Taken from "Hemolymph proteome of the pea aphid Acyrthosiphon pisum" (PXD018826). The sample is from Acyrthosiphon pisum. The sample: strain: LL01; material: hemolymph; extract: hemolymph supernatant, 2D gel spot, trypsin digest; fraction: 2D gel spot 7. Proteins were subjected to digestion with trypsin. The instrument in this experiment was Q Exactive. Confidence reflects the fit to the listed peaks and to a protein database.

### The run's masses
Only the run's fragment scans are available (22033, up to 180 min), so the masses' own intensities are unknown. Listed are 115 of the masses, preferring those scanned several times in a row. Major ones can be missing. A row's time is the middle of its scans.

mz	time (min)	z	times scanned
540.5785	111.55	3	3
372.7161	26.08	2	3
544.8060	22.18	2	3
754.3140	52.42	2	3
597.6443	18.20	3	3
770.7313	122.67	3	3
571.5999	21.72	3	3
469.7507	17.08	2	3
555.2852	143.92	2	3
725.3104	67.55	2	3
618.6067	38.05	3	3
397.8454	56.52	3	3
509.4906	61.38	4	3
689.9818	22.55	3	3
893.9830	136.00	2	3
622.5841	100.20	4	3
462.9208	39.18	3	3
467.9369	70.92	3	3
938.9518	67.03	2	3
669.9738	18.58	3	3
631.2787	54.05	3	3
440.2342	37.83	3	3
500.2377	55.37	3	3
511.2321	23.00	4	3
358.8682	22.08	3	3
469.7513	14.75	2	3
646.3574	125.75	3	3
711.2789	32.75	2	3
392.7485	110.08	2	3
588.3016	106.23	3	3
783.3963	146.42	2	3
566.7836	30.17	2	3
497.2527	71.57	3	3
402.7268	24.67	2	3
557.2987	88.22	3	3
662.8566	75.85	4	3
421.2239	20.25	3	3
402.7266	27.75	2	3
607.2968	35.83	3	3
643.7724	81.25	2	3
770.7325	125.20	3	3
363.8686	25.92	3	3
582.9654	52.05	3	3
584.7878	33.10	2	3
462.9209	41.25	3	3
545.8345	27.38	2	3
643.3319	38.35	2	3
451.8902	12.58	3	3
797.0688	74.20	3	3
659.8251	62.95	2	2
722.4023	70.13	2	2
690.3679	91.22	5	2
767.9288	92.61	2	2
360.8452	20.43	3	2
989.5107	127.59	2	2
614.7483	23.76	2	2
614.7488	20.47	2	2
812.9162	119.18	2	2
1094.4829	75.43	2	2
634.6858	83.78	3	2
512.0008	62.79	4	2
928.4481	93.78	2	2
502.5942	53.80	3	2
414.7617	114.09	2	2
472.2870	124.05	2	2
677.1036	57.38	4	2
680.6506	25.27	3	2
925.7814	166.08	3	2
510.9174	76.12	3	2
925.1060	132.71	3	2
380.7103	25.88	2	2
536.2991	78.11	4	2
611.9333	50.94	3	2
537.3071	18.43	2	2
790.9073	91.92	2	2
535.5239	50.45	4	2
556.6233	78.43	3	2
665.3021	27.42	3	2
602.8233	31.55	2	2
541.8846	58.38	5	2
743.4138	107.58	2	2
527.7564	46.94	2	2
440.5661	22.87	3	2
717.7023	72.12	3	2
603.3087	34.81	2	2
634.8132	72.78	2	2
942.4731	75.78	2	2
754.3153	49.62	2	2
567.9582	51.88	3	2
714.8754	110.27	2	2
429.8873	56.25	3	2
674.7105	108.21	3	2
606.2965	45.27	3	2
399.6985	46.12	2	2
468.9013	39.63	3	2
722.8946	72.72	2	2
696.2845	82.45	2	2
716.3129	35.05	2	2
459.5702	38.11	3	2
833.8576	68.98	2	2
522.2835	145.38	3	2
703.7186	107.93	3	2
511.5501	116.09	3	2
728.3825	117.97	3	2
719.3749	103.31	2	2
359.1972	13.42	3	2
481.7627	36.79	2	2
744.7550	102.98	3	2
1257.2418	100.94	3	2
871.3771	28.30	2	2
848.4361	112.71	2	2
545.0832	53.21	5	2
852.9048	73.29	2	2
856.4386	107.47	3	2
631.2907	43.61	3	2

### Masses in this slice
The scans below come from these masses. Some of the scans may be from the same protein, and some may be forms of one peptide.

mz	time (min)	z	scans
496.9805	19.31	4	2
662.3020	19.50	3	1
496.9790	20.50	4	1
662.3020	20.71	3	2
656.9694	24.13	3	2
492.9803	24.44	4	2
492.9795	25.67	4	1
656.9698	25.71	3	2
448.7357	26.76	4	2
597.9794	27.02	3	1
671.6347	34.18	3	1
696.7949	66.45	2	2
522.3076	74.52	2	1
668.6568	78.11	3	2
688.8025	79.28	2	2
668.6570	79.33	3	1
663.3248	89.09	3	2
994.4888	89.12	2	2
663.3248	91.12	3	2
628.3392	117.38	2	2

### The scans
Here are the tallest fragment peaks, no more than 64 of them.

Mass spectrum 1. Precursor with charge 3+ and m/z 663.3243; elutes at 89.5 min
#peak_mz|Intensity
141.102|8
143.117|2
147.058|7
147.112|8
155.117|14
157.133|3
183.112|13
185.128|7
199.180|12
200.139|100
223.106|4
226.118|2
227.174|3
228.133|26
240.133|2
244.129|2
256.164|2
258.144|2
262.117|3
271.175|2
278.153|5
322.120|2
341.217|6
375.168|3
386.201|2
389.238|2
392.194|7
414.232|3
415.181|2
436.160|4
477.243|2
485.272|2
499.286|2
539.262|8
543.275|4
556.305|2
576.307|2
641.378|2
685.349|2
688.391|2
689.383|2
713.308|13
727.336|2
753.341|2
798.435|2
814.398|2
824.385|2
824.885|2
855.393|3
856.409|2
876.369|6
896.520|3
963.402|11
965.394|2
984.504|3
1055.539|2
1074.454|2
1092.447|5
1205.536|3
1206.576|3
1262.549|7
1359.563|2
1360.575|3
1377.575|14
Call: NIIAAKN(deam)GLESYC(pam)FNMK - 0.98
Peak identities: y1 (147.112); internal IA-CO (157.133); internal IA (185.128); internal II-CO (199.180); a2 (200.139); internal II (227.174); b2 (228.133); internal KN(deam) (244.129); internal IAA (256.164); internal FN (262.117); internal AAK (271.175); y2 (278.153); internal C(pam)F (322.120); b3 (341.217); y3-NH3 (375.168); internal AAKN(deam) (386.201); y3 (392.194); internal KN(deam)GL (414.232); internal N(deam)GLE (415.181); internal C(pam)FN (436.160); y4 (539.262); y5 (713.308); y12^2 (753.341); y6 (876.369); b9 (896.520); y7 (963.402); y8 (1092.447); y9 (1205.536); y10 (1262.549); y11-H2O (1359.563); y11-H2O iso1 (1360.575); y11 (1377.575)

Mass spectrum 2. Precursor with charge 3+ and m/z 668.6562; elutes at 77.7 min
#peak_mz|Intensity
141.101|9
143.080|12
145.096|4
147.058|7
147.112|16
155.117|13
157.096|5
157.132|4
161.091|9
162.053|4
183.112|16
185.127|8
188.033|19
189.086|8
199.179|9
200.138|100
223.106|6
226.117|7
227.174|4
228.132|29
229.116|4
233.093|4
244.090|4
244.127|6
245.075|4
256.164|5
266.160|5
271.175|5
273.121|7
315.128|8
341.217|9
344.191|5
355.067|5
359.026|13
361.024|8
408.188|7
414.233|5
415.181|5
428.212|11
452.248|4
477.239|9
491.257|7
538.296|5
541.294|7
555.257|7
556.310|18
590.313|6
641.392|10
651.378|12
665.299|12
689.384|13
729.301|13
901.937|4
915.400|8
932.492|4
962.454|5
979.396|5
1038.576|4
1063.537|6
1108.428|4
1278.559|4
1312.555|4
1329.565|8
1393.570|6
Relative to scan 1, the neutral mass is about 16.00 Da heavier. Recurring here: that scan's b2, b3 and y1. Shifted by that mass: that scan's y3 to 408.188, y4 to 555.257, y5 to 729.301, y7 to 979.396, y8 to 1108.428.
Call: NIIAAKN(deam)GLESYC(pam)FNM(ox)K - 0.90
Peak identities: y1 (147.112); a2 (200.138); b2 (228.132); internal IAA (256.164); internal AAK (271.175); b3 (341.217); y3-CH4SO (344.191); y3 (408.188); internal KN(deam)GL (414.233); internal N(deam)GLE (415.181); y4-CH4SO (491.257); y4 (555.257); y5-CH4SO (665.299); y5 (729.301); y7-CH4SO (915.400); y7 (979.396); y8 (1108.428); y11-CH4SO (1329.565); y11 (1393.570)

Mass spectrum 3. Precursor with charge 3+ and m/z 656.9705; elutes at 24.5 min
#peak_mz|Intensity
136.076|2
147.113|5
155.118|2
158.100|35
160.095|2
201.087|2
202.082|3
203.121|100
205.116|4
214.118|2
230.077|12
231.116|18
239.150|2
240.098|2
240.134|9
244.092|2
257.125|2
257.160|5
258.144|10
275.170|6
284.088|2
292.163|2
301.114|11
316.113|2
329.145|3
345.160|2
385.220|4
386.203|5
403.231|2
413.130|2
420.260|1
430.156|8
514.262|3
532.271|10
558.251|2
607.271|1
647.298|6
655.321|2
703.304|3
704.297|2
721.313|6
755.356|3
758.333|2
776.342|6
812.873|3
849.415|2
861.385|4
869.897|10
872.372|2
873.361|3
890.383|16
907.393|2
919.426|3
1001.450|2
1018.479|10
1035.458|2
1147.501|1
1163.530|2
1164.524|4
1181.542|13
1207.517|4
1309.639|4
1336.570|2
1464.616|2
Call: MVNDAEKYKNEDEQQK - 0.99
Peak identities: Y immonium (136.076); y1 (147.113); internal AE (201.087); internal ND-CO (202.082); a2 (203.121); internal VN (214.118); internal ND (230.077); b2 (231.116); internal NE (244.092); internal QQ (257.125); y2-H2O (257.160); y2-NH3 (258.144); y2 (275.170); internal KY (292.163); internal NDA (301.114); internal DAE (316.113); internal VND (329.145); b3 (345.160); y3-H2O (385.220); y3-NH3 (386.203); y3 (403.231); internal KYK (420.260); internal NDAE (430.156); y4-H2O (514.262); y4 (532.271); y5 (647.298); y10^2 (655.321); y12^2 (755.356); y6-H2O (758.333); y6 (776.342); y13^2 (812.873); y14-NH3^2 (861.385); y14^2 (869.897); y7-H2O (872.372); y7-NH3 (873.361); y7 (890.383); y15^2 (919.426); y8-NH3 (1001.450); y8 (1018.479); y9-H2O (1163.530); y9-NH3 (1164.524); y9 (1181.542); y10 (1309.639)

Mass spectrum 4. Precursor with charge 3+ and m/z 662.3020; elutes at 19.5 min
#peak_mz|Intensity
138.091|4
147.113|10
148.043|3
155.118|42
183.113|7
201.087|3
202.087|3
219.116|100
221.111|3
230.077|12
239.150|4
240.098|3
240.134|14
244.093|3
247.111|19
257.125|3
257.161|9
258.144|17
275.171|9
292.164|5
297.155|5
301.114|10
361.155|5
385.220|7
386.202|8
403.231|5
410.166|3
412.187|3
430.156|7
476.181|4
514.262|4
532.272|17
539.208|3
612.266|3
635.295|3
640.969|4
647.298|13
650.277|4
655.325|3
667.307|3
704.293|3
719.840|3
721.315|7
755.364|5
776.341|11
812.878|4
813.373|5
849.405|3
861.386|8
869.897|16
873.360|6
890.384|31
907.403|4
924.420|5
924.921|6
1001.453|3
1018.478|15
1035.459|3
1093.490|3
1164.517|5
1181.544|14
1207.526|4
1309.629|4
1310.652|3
Compared with scan 3, this peptide measures about 15.99 Da heavier. The peaks in common include scan 3's y7, y8, y9, y10, y10^2, y12^2, y13^2 and y14^2. Moved by the same mass: that scan's b2 to 247.111, b3 to 361.155.
Call: M(ox)VNDAEKYKNEDEQQK - 0.99
Peak identities: y2^2 (138.091); y1 (147.113); b2-CH4SO (183.113); internal AE (201.087); a2 (219.116); internal ND (230.077); internal NE (244.093); b2 (247.111); internal QQ (257.125); y2-H2O (257.161); y2-NH3 (258.144); y2 (275.171); internal KY (292.164); b3-CH4SO (297.155); internal NDA (301.114); b3 (361.155); y3-H2O (385.220); y3-NH3 (386.202); y3 (403.231); internal NDAE (430.156); b4 (476.181); y4-H2O (514.262); y4 (532.272); b6-CH4SO (612.266); precursor-CH4SO^3 (640.969); y5 (647.298); y10^2 (655.325); y11^2 (719.840); y12^2 (755.364); y6 (776.341); y13^2 (812.878); y13^2 iso1 (813.373); y14-NH3^2 (861.386); y14^2 (869.897); y7-NH3 (873.360); y7 (890.384); y8-NH3 (1001.453); y8 (1018.478); y9-NH3 (1164.517); y9 (1181.544); y10 (1309.629)

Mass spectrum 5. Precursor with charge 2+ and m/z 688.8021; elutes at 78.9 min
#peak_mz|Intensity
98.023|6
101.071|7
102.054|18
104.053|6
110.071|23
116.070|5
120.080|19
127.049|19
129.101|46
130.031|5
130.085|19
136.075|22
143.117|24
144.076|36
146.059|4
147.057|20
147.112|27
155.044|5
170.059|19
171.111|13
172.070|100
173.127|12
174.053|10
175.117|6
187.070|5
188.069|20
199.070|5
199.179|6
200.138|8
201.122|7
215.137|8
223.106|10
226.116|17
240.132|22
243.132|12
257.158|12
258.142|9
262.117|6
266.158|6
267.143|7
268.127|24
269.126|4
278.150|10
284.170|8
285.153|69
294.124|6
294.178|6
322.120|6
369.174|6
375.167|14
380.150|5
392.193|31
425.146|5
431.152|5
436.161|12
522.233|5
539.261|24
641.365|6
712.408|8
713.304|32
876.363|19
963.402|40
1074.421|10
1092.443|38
Relative to scan 1, this peptide measures about 611.36 Da lighter. Shared peaks include scan 1's y1, y2, y3, y4, y5, y6, y7 and y8. Moved by the same mass: that scan's b9 to 285.153 (b3 here).
Call: NGLESYC(pam)FNMK - 0.99
Peak identities: E immonium (102.054); M immonium (104.053); F immonium (120.080); y1-H2O (129.101); y1-NH3 (130.085); Y immonium (136.075); internal GL-CO (143.117); a2 (144.076); y1 (147.112); b2-NH3 (155.044); internal GL (171.111); b2 (172.070); internal LE-CO (215.137); internal LE (243.132); a3 (257.158); internal FN (262.117); b3-H2O (267.143); b3-NH3 (268.127); y2 (278.150); b3 (285.153); internal C(pam)F-CO (294.124); internal C(pam)F (322.120); y3-NH3 (375.167); y3 (392.193); internal SYC(pam) (425.146); internal C(pam)FN (436.161); y4-NH3 (522.233); y4 (539.261); y5 (713.304); y6 (876.363); y7 (963.402); y8-H2O (1074.421); y8 (1092.443)

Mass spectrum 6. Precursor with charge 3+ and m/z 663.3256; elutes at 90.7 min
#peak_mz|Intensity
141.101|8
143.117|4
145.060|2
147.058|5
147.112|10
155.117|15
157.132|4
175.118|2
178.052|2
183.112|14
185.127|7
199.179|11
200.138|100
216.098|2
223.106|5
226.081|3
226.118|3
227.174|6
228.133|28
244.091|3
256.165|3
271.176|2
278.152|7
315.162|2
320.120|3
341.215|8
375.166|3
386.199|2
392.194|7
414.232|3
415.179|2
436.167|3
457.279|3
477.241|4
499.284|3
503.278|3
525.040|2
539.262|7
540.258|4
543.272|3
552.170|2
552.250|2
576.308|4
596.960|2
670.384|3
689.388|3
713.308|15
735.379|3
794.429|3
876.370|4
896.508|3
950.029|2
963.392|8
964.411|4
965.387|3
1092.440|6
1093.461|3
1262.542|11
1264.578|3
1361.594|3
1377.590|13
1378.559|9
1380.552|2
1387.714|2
Same precursor as scan 1. Recurring here: that scan's y2, y3, y4, y5, y6, y7, y8 and y10.
Call: NIIAAKN(deam)GLESYC(pam)FNMK - 0.90
Peak identities: y1 (147.112); internal IA-CO (157.132); internal IA (185.127); internal II-CO (199.179); a2 (200.138); internal II (227.174); b2 (228.133); internal IAA (256.165); internal AAK (271.176); y2 (278.152); internal AKN(deam) (315.162); b3 (341.215); y3-NH3 (375.166); internal AAKN(deam) (386.199); y3 (392.194); internal KN(deam)GL (414.232); internal N(deam)GLE (415.179); y4 (539.262); y5 (713.308); y6 (876.370); b9 (896.508); y7 (963.392); y8 (1092.440); y10 (1262.542)

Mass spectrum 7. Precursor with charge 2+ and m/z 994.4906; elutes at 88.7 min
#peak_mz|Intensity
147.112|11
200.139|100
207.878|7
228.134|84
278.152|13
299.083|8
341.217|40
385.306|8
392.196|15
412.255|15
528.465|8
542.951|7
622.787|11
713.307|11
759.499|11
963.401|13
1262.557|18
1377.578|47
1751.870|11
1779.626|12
The same neutral mass as scan 6, in a different charge state, but 2 min earlier. Shared peaks include that scan's b2, b3, y1, y2, y3, y5, y7 and y10.
Call: NIIAAKN(deam)GLESYC(pam)FNMK - 0.85; or anything else - 0.15
Peak identities: y1 (147.112); a2 (200.139); b2 (228.134); y2 (278.152); b3 (341.217); y3 (392.196); b4 (412.255); y5 (713.307); y7 (963.401); y10 (1262.557); y11 (1377.578)

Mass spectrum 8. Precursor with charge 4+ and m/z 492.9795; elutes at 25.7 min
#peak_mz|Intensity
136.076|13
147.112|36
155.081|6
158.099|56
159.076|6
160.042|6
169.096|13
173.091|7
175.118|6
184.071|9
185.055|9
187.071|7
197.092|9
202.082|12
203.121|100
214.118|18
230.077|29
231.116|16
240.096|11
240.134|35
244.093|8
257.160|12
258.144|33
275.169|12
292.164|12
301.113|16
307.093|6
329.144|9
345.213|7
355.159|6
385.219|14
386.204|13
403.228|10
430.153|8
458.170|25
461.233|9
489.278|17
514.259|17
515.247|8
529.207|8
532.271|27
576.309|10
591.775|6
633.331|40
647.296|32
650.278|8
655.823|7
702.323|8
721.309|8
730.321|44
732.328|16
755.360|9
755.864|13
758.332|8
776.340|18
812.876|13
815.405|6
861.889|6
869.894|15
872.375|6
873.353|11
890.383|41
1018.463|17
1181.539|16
The same neutral mass as scan 3, in a different charge state. Recurring here: that scan's y4, y5, y6, y7, y9, y12^2, y13^2 and y14^2.
Call: MVNDAEKYKNEDEQQK - 0.99
Peak identities: Y immonium (136.076); y1 (147.112); internal DA-CO (159.076); internal DA (187.071); internal ND-CO (202.082); a2 (203.121); internal VN (214.118); internal ND (230.077); b2 (231.116); internal NE (244.093); y2-H2O (257.160); y2-NH3 (258.144); y2 (275.169); internal KY (292.164); internal NDA (301.113); internal VND (329.144); y3-H2O (385.219); y3-NH3 (386.204); y3 (403.228); internal NDAE (430.153); y4-H2O (514.259); y4-NH3 (515.247); y4 (532.271); y5 (647.296); y12^2 (755.360); y12^2 iso1 (755.864); y6-H2O (758.332); y6 (776.340); y13^2 (812.876); y14^2 (869.894); y7-H2O (872.375); y7-NH3 (873.353); y7 (890.383); y9 (1181.539)

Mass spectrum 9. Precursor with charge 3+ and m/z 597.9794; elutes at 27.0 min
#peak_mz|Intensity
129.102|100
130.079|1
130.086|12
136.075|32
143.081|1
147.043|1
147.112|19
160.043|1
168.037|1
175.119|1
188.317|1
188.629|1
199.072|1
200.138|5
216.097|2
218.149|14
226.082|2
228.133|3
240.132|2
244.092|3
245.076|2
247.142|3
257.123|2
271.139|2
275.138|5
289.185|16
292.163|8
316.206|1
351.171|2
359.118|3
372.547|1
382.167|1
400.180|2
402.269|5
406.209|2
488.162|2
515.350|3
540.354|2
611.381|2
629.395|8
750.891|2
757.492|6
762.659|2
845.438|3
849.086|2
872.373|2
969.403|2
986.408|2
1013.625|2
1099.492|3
Call: YKNEDEQQKNIIAAK - 0.99
Peak identities: y1-H2O (129.102); y1-NH3 (130.086); Y immonium (136.075); internal AA (143.081); y1 (147.112); y2-H2O (200.138); internal NE-CO (216.097); y2 (218.149); internal NE-H2O (226.082); internal NI (228.133); internal NE (244.092); internal ED (245.076); internal QQ (257.123); b2-NH3 (275.138); y3 (289.185); b2 (292.163); internal NED (359.118); y4 (402.269); b3 (406.209); internal NEDE (488.162); y5 (515.350); y6 (629.395); y13^2 (750.891); y7 (757.492)

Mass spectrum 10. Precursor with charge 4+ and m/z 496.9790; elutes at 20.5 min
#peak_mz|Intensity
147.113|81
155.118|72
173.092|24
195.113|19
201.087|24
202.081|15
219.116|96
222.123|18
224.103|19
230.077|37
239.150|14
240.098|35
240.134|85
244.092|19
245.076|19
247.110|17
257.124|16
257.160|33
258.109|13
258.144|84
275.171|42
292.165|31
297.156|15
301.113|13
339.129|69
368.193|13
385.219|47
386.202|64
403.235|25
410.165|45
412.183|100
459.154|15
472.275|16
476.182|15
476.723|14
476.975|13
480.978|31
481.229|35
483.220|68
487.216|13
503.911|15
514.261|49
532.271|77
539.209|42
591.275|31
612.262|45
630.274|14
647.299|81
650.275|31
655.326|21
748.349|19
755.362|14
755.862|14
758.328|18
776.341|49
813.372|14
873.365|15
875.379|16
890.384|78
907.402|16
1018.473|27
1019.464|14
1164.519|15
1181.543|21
Same neutral mass as scan 4, in a different charge state. The peaks in common include scan 4's y4, y5, y6, y7, y8, y9, y10^2 and y12^2.
Call: M(ox)VNDAEKYKNEDEQQK - 0.99
Peak identities: y1 (147.113); internal AE-CO (173.092); internal AE (201.087); internal ND-CO (202.081); a2 (219.116); internal ND (230.077); internal EQ-H2O (240.098); internal NE (244.092); internal ED (245.076); b2 (247.110); internal QQ (257.124); y2-H2O (257.160); internal EQ (258.109); y2-NH3 (258.144); y2 (275.171); internal KY (292.165); b3-CH4SO (297.156); internal NDA (301.113); y3-H2O (385.219); y3-NH3 (386.202); b4-CH4SO (412.183); b4-NH3 (459.154); b4 (476.182); precursor-CH4SO^4 (480.978); precursor-CH4SO^4 iso1 (481.229); b5-CH4SO (483.220); internal KNED (487.216); y12^3 (503.911); y4-H2O (514.261); y4 (532.271); y9^2 (591.275); b6-CH4SO (612.262); y5-NH3 (630.274); y5 (647.299); y10^2 (655.326); y12^2 (755.362); y12^2 iso1 (755.862); y6-H2O (758.328); y6 (776.341); y7-NH3 (873.365); y7 (890.384); y8 (1018.473); y9-NH3 (1164.519); y9 (1181.543)

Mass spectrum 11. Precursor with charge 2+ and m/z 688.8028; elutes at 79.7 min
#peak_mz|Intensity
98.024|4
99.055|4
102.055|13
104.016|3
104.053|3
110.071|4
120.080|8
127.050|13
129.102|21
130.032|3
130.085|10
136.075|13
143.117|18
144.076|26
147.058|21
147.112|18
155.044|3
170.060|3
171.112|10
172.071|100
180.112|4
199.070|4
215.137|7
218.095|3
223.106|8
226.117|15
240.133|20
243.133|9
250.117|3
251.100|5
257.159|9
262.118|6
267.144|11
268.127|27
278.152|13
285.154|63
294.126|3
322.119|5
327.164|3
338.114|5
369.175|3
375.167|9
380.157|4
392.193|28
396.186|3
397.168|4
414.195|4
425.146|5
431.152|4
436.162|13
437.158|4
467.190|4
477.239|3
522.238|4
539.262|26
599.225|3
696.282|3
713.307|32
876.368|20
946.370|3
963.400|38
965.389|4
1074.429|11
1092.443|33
Same precursor as scan 5. Shared peaks include that scan's y1, y2, y3, y4, y5, y6, y7 and y8.
Call: NGLESYC(pam)FNMK - 0.99
Peak identities: E immonium (102.055); M immonium (104.053); F immonium (120.080); y1-H2O (129.102); y1-NH3 (130.085); Y immonium (136.075); internal GL-CO (143.117); a2 (144.076); y1 (147.112); b2-NH3 (155.044); internal GL (171.112); b2 (172.071); internal LE-CO (215.137); internal SY-CO (223.106); internal LE (243.133); internal SY (251.100); a3 (257.159); internal FN (262.118); b3-H2O (267.144); b3-NH3 (268.127); y2 (278.152); b3 (285.154); internal C(pam)F-CO (294.126); internal C(pam)F (322.119); internal YC(pam) (338.114); y3-NH3 (375.167); y3 (392.193); b4-H2O (396.186); b4-NH3 (397.168); b4 (414.195); internal SYC(pam) (425.146); internal C(pam)FN (436.162); y4-NH3 (522.238); y4 (539.262); internal YC(pam)FN (599.225); y5-NH3 (696.282); y5 (713.307); y6 (876.368); y7-NH3 (946.370); y7 (963.400); y8-H2O (1074.429); y8 (1092.443)

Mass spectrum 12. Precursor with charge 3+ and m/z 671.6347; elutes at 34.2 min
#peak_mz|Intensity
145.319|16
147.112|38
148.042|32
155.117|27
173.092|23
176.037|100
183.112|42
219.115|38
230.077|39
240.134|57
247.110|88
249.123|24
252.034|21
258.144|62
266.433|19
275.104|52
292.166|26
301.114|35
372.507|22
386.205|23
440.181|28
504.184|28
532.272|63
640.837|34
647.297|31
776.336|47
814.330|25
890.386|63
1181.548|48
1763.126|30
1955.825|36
Against scan 10, this peptide measures about 28.00 Da heavier. The peaks in common include scan 10's y1, y4, y5, y6, y7 and y9. Shifted by that mass: that scan's b2 to 275.104, b4 to 504.184.
Call: (fo)-M(ox)VNDAEKYKNEDEQQK - 0.90
Peak identities: y1 (147.112); a1 (148.042); b1 (176.037); internal ND (230.077); a2 (247.110); y2-NH3 (258.144); b2 (275.104); internal KY (292.166); internal NDA (301.114); y3-NH3 (386.205); b4 (504.184); y4 (532.272); y5 (647.297); y6 (776.336); b7-H2O (814.330); y7 (890.386); y9 (1181.548)

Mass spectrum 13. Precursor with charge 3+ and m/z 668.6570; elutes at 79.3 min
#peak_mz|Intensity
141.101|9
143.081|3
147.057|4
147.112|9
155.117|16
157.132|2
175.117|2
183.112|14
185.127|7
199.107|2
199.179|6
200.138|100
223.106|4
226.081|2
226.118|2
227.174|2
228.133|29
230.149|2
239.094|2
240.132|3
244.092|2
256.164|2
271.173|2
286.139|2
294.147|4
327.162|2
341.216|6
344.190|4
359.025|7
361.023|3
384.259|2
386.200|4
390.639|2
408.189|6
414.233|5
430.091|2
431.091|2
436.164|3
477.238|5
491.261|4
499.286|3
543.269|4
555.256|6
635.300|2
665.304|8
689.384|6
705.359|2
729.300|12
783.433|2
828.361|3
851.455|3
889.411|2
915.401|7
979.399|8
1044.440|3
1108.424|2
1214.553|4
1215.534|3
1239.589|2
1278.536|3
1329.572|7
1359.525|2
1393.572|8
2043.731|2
Same precursor as scan 2, but 2 min later. Shared peaks include that scan's b3, y1, y3, y4, y5, y7, y8 and y11.
Call: NIIAAKN(deam)GLESYC(pam)FNM(ox)K - 0.90
Peak identities: internal AA (143.081); y1 (147.112); internal IA-CO (157.132); internal IA (185.127); internal II-CO (199.179); a2 (200.138); internal II (227.174); b2 (228.133); y2-CH4SO (230.149); internal IAA (256.164); internal AAK (271.173); internal N(deam)GL (286.139); y2 (294.147); b3 (341.216); y3-CH4SO (344.190); internal IAAK (384.259); internal AAKN(deam) (386.200); y3 (408.189); internal KN(deam)GL (414.233); internal C(pam)FN (436.164); y4-CH4SO (491.261); y4 (555.256); y5-CH4SO (665.304); y5 (729.300); b8 (783.433); y6-CH4SO (828.361); y7-CH4SO (915.401); y7 (979.399); y8-CH4SO (1044.440); y8 (1108.424); y10 (1278.536); y11-CH4SO (1329.572); y11 (1393.572)

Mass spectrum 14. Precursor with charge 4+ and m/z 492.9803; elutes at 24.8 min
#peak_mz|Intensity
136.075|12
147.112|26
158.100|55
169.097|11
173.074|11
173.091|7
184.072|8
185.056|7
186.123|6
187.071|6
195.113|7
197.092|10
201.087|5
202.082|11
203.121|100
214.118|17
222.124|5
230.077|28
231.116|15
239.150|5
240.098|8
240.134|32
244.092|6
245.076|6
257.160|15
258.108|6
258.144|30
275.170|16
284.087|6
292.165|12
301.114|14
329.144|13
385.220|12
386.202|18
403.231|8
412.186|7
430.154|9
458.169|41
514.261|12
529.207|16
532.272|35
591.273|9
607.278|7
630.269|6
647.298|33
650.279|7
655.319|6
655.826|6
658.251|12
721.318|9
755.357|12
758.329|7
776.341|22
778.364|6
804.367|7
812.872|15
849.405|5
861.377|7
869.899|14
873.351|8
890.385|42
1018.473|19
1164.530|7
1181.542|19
The same neutral mass as scan 3, at another charge and at about the same time. The peaks in common include that scan's y6, y7, y8, y9, y10^2, y12^2, y13^2 and y14^2.
Call: MVNDAEKYKNEDEQQK - 0.99
Peak identities: Y immonium (136.075); y1 (147.112); internal AE-CO (173.091); internal VN-CO (186.123); internal DA (187.071); internal AE (201.087); internal ND-CO (202.082); a2 (203.121); internal VN (214.118); internal ND (230.077); b2 (231.116); internal EQ-H2O (240.098); internal NE (244.092); internal ED (245.076); y2-H2O (257.160); internal EQ (258.108); y2-NH3 (258.144); y2 (275.170); internal KY (292.165); internal NDA (301.114); internal VND (329.144); y3-H2O (385.220); y3-NH3 (386.202); y3 (403.231); internal NDAE (430.154); y4-H2O (514.261); y4 (532.272); y9^2 (591.273); y5-NH3 (630.269); y5 (647.298); y10^2 (655.319); y10^2 iso1 (655.826); y12^2 (755.357); y6-H2O (758.329); y6 (776.341); y13-NH3^2 (804.367); y13^2 (812.872); y14-NH3^2 (861.377); y14^2 (869.899); y7-NH3 (873.351); y7 (890.385); y8 (1018.473); y9 (1181.542)

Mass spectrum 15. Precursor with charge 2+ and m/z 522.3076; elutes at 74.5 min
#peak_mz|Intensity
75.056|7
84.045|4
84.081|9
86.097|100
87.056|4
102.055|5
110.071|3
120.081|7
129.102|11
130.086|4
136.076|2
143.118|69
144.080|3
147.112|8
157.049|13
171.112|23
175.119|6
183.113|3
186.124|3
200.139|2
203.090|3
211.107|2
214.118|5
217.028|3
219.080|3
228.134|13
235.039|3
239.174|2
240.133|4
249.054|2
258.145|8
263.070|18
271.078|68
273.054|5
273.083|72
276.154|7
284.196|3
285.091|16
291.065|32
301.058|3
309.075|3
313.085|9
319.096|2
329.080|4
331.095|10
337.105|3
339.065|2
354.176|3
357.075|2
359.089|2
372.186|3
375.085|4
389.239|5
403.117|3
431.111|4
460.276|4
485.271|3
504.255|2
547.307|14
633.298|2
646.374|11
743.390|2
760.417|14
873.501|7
Call: GILNVSAIEK - 0.99
Peak identities: E-H2O immonium (84.045); K-NH3 immonium (84.081); L/I immonium (86.097); N immonium (87.056); E immonium (102.055); y1-H2O (129.102); y1-NH3 (130.086); a2 (143.118); y1 (147.112); b2 (171.112); internal NV-CO (186.124); internal LN-CO (200.139); internal NV (214.118); internal LN (228.134); y2-H2O (258.145); y2 (276.154); b3 (284.196); internal NVSA (372.186); y3 (389.239); y4 (460.276); y5 (547.307); y6 (646.374); y7-NH3 (743.390); y7 (760.417); y8 (873.501)

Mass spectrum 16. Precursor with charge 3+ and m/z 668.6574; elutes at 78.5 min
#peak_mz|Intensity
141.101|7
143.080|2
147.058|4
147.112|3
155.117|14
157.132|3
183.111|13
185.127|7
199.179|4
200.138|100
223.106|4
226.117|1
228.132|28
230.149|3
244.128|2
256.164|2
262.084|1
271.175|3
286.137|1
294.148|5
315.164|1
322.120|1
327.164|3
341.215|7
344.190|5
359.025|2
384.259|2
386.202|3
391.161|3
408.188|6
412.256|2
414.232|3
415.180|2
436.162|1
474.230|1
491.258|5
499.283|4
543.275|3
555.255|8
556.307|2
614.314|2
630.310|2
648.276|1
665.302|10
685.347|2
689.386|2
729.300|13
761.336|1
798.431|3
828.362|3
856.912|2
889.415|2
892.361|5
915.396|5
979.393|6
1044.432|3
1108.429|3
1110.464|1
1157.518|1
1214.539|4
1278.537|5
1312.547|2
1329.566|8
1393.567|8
Same precursor as scan 13. Shared peaks include scan 13's y2, y3, y4, y5, y7, y8, y10 and y11.
Call: NIIAAKN(deam)GLESYC(pam)FNM(ox)K - 0.98
Peak identities: internal AA (143.080); y1 (147.112); internal IA-CO (157.132); internal IA (185.127); a2 (200.138); b2 (228.132); y2-CH4SO (230.149); internal KN(deam) (244.128); internal IAA (256.164); internal NM(ox) (262.084); internal AAK (271.175); internal N(deam)GL (286.137); y2 (294.148); internal AKN(deam) (315.164); internal C(pam)F (322.120); b3 (341.215); y3-CH4SO (344.190); a4 (384.259); internal AAKN(deam) (386.202); y3-NH3 (391.161); y3 (408.188); b4 (412.256); internal KN(deam)GL (414.232); internal N(deam)GLE (415.180); internal C(pam)FN (436.162); y4-CH4SO (491.258); y4 (555.255); y5-CH4SO (665.302); y5 (729.300); y12^2 (761.336); y6-CH4SO (828.362); y6 (892.361); y7-CH4SO (915.396); y7 (979.393); y8-CH4SO (1044.432); y8 (1108.429); y9-CH4SO (1157.518); y10-CH4SO (1214.539); y10 (1278.537); y11-CH4SO (1329.566); y11 (1393.567)

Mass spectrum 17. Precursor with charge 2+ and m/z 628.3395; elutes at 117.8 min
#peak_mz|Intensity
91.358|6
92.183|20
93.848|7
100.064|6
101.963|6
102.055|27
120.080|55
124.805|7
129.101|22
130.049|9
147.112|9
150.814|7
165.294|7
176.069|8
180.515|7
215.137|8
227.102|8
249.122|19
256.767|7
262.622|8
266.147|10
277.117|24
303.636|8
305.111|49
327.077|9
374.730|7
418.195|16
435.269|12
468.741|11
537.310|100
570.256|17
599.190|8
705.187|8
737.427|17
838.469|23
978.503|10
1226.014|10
Call: (fo)-FELTSIPPAPR - 0.90
Peak identities: E immonium (102.055); F immonium (120.080); b1 (176.069); internal LT (215.137); internal PPA (266.147); a2 (277.117); b2 (305.111); b3 (418.195); y5 (537.310); y7 (737.427); y8 (838.469)

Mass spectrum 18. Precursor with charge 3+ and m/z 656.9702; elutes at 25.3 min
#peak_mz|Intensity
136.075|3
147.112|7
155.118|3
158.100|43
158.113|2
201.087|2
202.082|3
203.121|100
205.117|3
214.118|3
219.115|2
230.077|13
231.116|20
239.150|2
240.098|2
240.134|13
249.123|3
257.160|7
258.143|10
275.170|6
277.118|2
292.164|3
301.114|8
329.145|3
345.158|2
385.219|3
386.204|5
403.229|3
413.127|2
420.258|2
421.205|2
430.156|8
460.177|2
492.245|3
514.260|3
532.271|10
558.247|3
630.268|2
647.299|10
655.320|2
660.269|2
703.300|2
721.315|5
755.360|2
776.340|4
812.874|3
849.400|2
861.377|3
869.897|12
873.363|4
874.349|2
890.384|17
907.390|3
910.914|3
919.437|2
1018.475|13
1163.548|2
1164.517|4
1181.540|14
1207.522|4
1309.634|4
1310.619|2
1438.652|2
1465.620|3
Same neutral mass as scan 8, at another charge and at about the same time. Shared peaks include that scan's y4, y5, y6, y7, y9, y12^2, y13^2 and y14^2.
Call: MVNDAEKYKNEDEQQK - 0.99
Peak identities: Y immonium (136.075); y1 (147.112); internal AE (201.087); internal ND-CO (202.082); a2 (203.121); internal VN (214.118); internal ND (230.077); b2 (231.116); y2-H2O (257.160); y2-NH3 (258.143); y2 (275.170); internal KY (292.164); internal NDA (301.114); internal VND (329.145); b3 (345.158); y3-H2O (385.219); y3-NH3 (386.204); y3 (403.229); internal KYK (420.258); internal EKY (421.205); internal NDAE (430.156); internal AEKY (492.245); y4-H2O (514.260); y4 (532.271); y5-NH3 (630.268); y5 (647.299); y10^2 (655.320); b6 (660.269); y12^2 (755.360); y6 (776.340); y13^2 (812.874); y14-NH3^2 (861.377); y14^2 (869.897); y7-NH3 (873.363); y7 (890.384); y15-NH3^2 (910.914); y15^2 (919.437); y8 (1018.475); y9-NH3 (1164.517); y9 (1181.540); y10 (1309.634)

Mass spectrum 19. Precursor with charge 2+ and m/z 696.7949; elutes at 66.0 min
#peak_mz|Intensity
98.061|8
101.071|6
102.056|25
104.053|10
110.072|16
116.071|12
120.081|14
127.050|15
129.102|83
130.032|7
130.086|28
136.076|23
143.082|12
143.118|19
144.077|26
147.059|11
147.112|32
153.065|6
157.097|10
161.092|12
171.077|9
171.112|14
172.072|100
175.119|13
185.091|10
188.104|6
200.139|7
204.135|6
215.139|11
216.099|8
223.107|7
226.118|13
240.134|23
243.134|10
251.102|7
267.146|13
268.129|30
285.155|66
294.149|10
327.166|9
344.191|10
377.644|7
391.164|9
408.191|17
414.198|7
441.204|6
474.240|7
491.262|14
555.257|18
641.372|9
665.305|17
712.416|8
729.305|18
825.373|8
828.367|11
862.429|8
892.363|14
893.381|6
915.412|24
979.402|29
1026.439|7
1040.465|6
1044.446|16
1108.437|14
Compared with scan 11, the neutral mass is about 15.98 Da heavier. The peaks in common include that scan's b2, b3, b4 and y1. Moved by the same mass: scan 11's y4 to 555.257, y5 to 729.305, y6 to 892.363, y7 to 979.402, y8 to 1108.437.
Call: NGLESYC(pam)FNM(ox)K - 0.90
Peak identities: E immonium (102.056); M immonium (104.053); F immonium (120.081); y1-H2O (129.102); y1-NH3 (130.086); Y immonium (136.076); internal GL-CO (143.118); a2 (144.077); y1 (147.112); internal GL (171.112); b2 (172.072); internal LE-CO (215.139); internal SY-CO (223.107); internal LE (243.134); internal SY (251.102); b3-H2O (267.146); b3-NH3 (268.129); b3 (285.155); y2 (294.149); y3-CH4SO (344.191); y3-NH3 (391.164); y3 (408.191); b4 (414.198); y4-CH4SO (491.262); y4 (555.257); y5-CH4SO (665.305); y5 (729.305); y6-CH4SO (828.367); y6 (892.363); y7 (979.402); y8-CH4SO (1044.446); y8 (1108.437)

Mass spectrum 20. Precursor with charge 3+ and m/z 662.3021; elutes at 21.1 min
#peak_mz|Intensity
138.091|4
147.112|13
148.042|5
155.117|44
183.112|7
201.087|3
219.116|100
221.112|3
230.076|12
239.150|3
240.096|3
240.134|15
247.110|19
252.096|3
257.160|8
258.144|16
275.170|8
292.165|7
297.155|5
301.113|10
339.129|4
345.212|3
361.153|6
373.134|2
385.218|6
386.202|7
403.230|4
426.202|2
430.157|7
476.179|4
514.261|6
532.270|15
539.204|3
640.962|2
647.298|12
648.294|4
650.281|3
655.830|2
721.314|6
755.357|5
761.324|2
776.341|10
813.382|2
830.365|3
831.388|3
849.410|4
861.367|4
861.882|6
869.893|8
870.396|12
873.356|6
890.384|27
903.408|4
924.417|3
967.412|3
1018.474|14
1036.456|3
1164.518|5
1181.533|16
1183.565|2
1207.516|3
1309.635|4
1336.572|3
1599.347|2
The same precursor as scan 4, but 2 min later. Recurring here: scan 4's y5, y6, y7, y8, y9, y10, y12^2 and y14^2.
Call: M(ox)VNDAEKYKNEDEQQK - 0.99
Peak identities: y2^2 (138.091); y1 (147.112); b2-CH4SO (183.112); internal AE (201.087); a2 (219.116); internal ND (230.076); b2 (247.110); y2-H2O (257.160); y2-NH3 (258.144); y2 (275.170); internal KY (292.165); b3-CH4SO (297.155); internal NDA (301.113); b3 (361.153); internal DEQ (373.134); y3-H2O (385.218); y3-NH3 (386.202); y3 (403.230); internal NDAE (430.157); b4 (476.179); y4-H2O (514.261); y4 (532.270); y5 (647.298); y12^2 (755.357); y6 (776.341); y14^2 (869.893); y14^2 iso1 (870.396); y7-NH3 (873.356); y7 (890.384); b8 (967.412); y8 (1018.474); y9-NH3 (1164.518); y9 (1181.533); y10 (1309.635)

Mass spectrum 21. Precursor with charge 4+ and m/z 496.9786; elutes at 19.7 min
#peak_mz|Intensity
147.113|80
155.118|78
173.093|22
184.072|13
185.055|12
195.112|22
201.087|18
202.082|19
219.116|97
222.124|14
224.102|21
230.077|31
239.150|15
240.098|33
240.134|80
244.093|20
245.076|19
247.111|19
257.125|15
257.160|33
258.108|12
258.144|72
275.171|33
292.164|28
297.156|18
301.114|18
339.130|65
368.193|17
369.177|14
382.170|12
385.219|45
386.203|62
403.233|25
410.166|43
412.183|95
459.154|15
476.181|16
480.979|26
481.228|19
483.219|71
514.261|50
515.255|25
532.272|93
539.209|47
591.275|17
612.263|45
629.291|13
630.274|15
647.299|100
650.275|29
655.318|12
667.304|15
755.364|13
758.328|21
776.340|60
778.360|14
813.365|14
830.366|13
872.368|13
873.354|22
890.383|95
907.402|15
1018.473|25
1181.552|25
The same neutral mass as scan 20, at another charge. Recurring here: that scan's y3, y4, y5, y6, y7, y8, y9 and y12^2.
Call: M(ox)VNDAEKYKNEDEQQK - 0.99
Peak identities: y1 (147.113); internal AE-CO (173.093); internal AE (201.087); internal ND-CO (202.082); a2 (219.116); internal ND (230.077); internal EQ-H2O (240.098); internal NE (244.093); internal ED (245.076); b2 (247.111); internal QQ (257.125); y2-H2O (257.160); internal EQ (258.108); y2-NH3 (258.144); y2 (275.171); internal KY (292.164); b3-CH4SO (297.156); internal NDA (301.114); y3-H2O (385.219); y3-NH3 (386.203); y3 (403.233); b4-CH4SO (412.183); b4-NH3 (459.154); b4 (476.181); precursor-CH4SO^4 (480.979); precursor-CH4SO^4 iso1 (481.228); b5-CH4SO (483.219); y4-H2O (514.261); y4 (532.272); y9^2 (591.275); b6-CH4SO (612.263); y5-H2O (629.291); y5-NH3 (630.274); y5 (647.299); y10^2 (655.318); y12^2 (755.364); y6-H2O (758.328); y6 (776.340); y7-H2O (872.368); y7-NH3 (873.354); y7 (890.383); y8 (1018.473); y9 (1181.552)

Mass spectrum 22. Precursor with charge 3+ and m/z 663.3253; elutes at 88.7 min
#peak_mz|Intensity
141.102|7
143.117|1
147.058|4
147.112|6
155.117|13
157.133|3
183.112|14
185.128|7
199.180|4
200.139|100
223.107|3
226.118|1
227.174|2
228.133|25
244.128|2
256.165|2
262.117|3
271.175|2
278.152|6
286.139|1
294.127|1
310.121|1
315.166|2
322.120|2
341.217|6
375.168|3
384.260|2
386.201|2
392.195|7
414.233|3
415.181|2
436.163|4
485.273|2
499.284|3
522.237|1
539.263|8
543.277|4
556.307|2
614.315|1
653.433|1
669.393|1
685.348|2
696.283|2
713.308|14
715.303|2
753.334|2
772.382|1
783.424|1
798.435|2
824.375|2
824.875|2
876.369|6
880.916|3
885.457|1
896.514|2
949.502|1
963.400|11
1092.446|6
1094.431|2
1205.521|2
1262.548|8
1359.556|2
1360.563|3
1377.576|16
The same precursor as scan 6, but 2 min earlier. The peaks in common include that scan's y2, y3, y4, y5, y6, y7, y8 and y10.
Call: NIIAAKN(deam)GLESYC(pam)FNMK - 0.99
Peak identities: y1 (147.112); internal IA-CO (157.133); internal IA (185.128); internal II-CO (199.180); a2 (200.139); internal II (227.174); b2 (228.133); internal KN(deam) (244.128); internal IAA (256.165); internal FN (262.117); internal AAK (271.175); y2 (278.152); internal N(deam)GL (286.139); internal C(pam)F-CO (294.127); internal AKN(deam) (315.166); internal C(pam)F (322.120); b3 (341.217); y3-NH3 (375.168); internal IAAK (384.260); internal AAKN(deam) (386.201); y3 (392.195); internal KN(deam)GL (414.233); internal N(deam)GLE (415.181); internal C(pam)FN (436.163); y4-NH3 (522.237); y4 (539.263); y5-NH3 (696.283); y5 (713.308); y12^2 (753.334); y14^2 (824.375); y14^2 iso1 (824.875); y6 (876.369); y15^2 (880.916); b9 (896.514); y7 (963.400); y8 (1092.446); y9 (1205.521); y10 (1262.548); y11-H2O (1359.556); y11-H2O iso1 (1360.563); y11 (1377.576)

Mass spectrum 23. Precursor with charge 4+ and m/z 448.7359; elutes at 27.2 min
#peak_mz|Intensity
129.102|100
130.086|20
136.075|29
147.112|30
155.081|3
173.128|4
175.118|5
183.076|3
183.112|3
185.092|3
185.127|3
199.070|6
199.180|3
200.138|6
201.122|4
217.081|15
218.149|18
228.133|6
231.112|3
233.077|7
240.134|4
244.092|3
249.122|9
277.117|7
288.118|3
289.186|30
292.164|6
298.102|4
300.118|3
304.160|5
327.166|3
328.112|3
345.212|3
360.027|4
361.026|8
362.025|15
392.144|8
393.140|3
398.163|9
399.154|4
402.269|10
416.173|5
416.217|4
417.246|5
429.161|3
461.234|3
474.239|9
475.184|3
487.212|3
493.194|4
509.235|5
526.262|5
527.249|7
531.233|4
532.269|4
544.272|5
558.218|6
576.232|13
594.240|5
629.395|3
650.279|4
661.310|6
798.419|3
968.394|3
The same neutral mass as scan 9, in a different charge state and at about the same time. The peaks in common include that scan's b2, y1, y2, y3, y4 and y6.
Call: YKNEDEQQKNIIAAK - 0.99
Peak identities: y1-H2O (129.102); y1-NH3 (130.086); Y immonium (136.075); y1 (147.112); y2-H2O (200.138); y2-NH3 (201.122); y2 (218.149); y3 (289.186); b2 (292.164); y4 (402.269); internal KNED (487.212); y6 (629.395); b5 (650.279)

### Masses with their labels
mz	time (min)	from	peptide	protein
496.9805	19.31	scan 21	M(ox)VNDAEKYKNEDEQQK	Heat shock 70 kDa protein cognate 4 (A0A8R2A6W2)
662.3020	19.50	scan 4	M(ox)VNDAEKYKNEDEQQK	Heat shock 70 kDa protein cognate 4 (A0A8R2A6W2)
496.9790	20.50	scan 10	M(ox)VNDAEKYKNEDEQQK	Heat shock 70 kDa protein cognate 4 (A0A8R2A6W2)
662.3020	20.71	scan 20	M(ox)VNDAEKYKNEDEQQK	Heat shock 70 kDa protein cognate 4 (A0A8R2A6W2)
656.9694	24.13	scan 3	MVNDAEKYKNEDEQQK	Heat shock 70 kDa protein cognate 4 (A0A8R2A6W2)
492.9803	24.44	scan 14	MVNDAEKYKNEDEQQK	Heat shock 70 kDa protein cognate 4 (A0A8R2A6W2)
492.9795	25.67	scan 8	MVNDAEKYKNEDEQQK	Heat shock 70 kDa protein cognate 4 (A0A8R2A6W2)
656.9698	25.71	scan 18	MVNDAEKYKNEDEQQK	Heat shock 70 kDa protein cognate 4 (A0A8R2A6W2)
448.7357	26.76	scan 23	YKNEDEQQKNIIAAK	Heat shock 70 kDa protein cognate 4 (A0A8R2A6W2)
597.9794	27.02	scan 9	YKNEDEQQKNIIAAK	Heat shock 70 kDa protein cognate 4 (A0A8R2A6W2)
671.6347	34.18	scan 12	(fo)-M(ox)VNDAEKYKNEDEQQK	Heat shock 70 kDa protein cognate 4 (A0A8R2A6W2)
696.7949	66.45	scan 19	NGLESYC(pam)FNM(ox)K	Heat shock 70 kDa protein cognate 4 (A0A8R2A6W2)
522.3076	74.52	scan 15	GILNVSAIEK	Heat shock 70 kDa protein cognate 4 (A0A8R2A6W2)
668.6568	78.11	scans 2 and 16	NIIAAKN(deam)GLESYC(pam)FNM(ox)K	Heat shock 70 kDa protein cognate 4 (A0A8R2A6W2)
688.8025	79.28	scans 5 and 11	NGLESYC(pam)FNMK	Heat shock 70 kDa protein cognate 4 (A0A8R2A6W2)
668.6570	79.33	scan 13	NIIAAKN(deam)GLESYC(pam)FNM(ox)K	Heat shock 70 kDa protein cognate 4 (A0A8R2A6W2)
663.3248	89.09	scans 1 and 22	NIIAAKN(deam)GLESYC(pam)FNMK	Heat shock 70 kDa protein cognate 4 (A0A8R2A6W2)
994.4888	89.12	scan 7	NIIAAKN(deam)GLESYC(pam)FNMK	Heat shock 70 kDa protein cognate 4 (A0A8R2A6W2)
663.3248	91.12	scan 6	NIIAAKN(deam)GLESYC(pam)FNMK	Heat shock 70 kDa protein cognate 4 (A0A8R2A6W2)
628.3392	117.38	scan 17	(fo)-FELTSIPPAPR	Heat shock 70 kDa protein cognate 4 (A0A8R2A6W2)

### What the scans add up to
- Scans 1, 2, 3, 4, 5, 6, 7, 8, 9, 10, 11, 12, 13, 14, 15, 16, 17, 18, 19, 20, 21, 22 and 23: 6 peptides of Heat shock 70 kDa protein cognate 4 (A0A8R2A6W2). These scans cover residues 460-470, 485-494 and 519-551 of its 654 residues.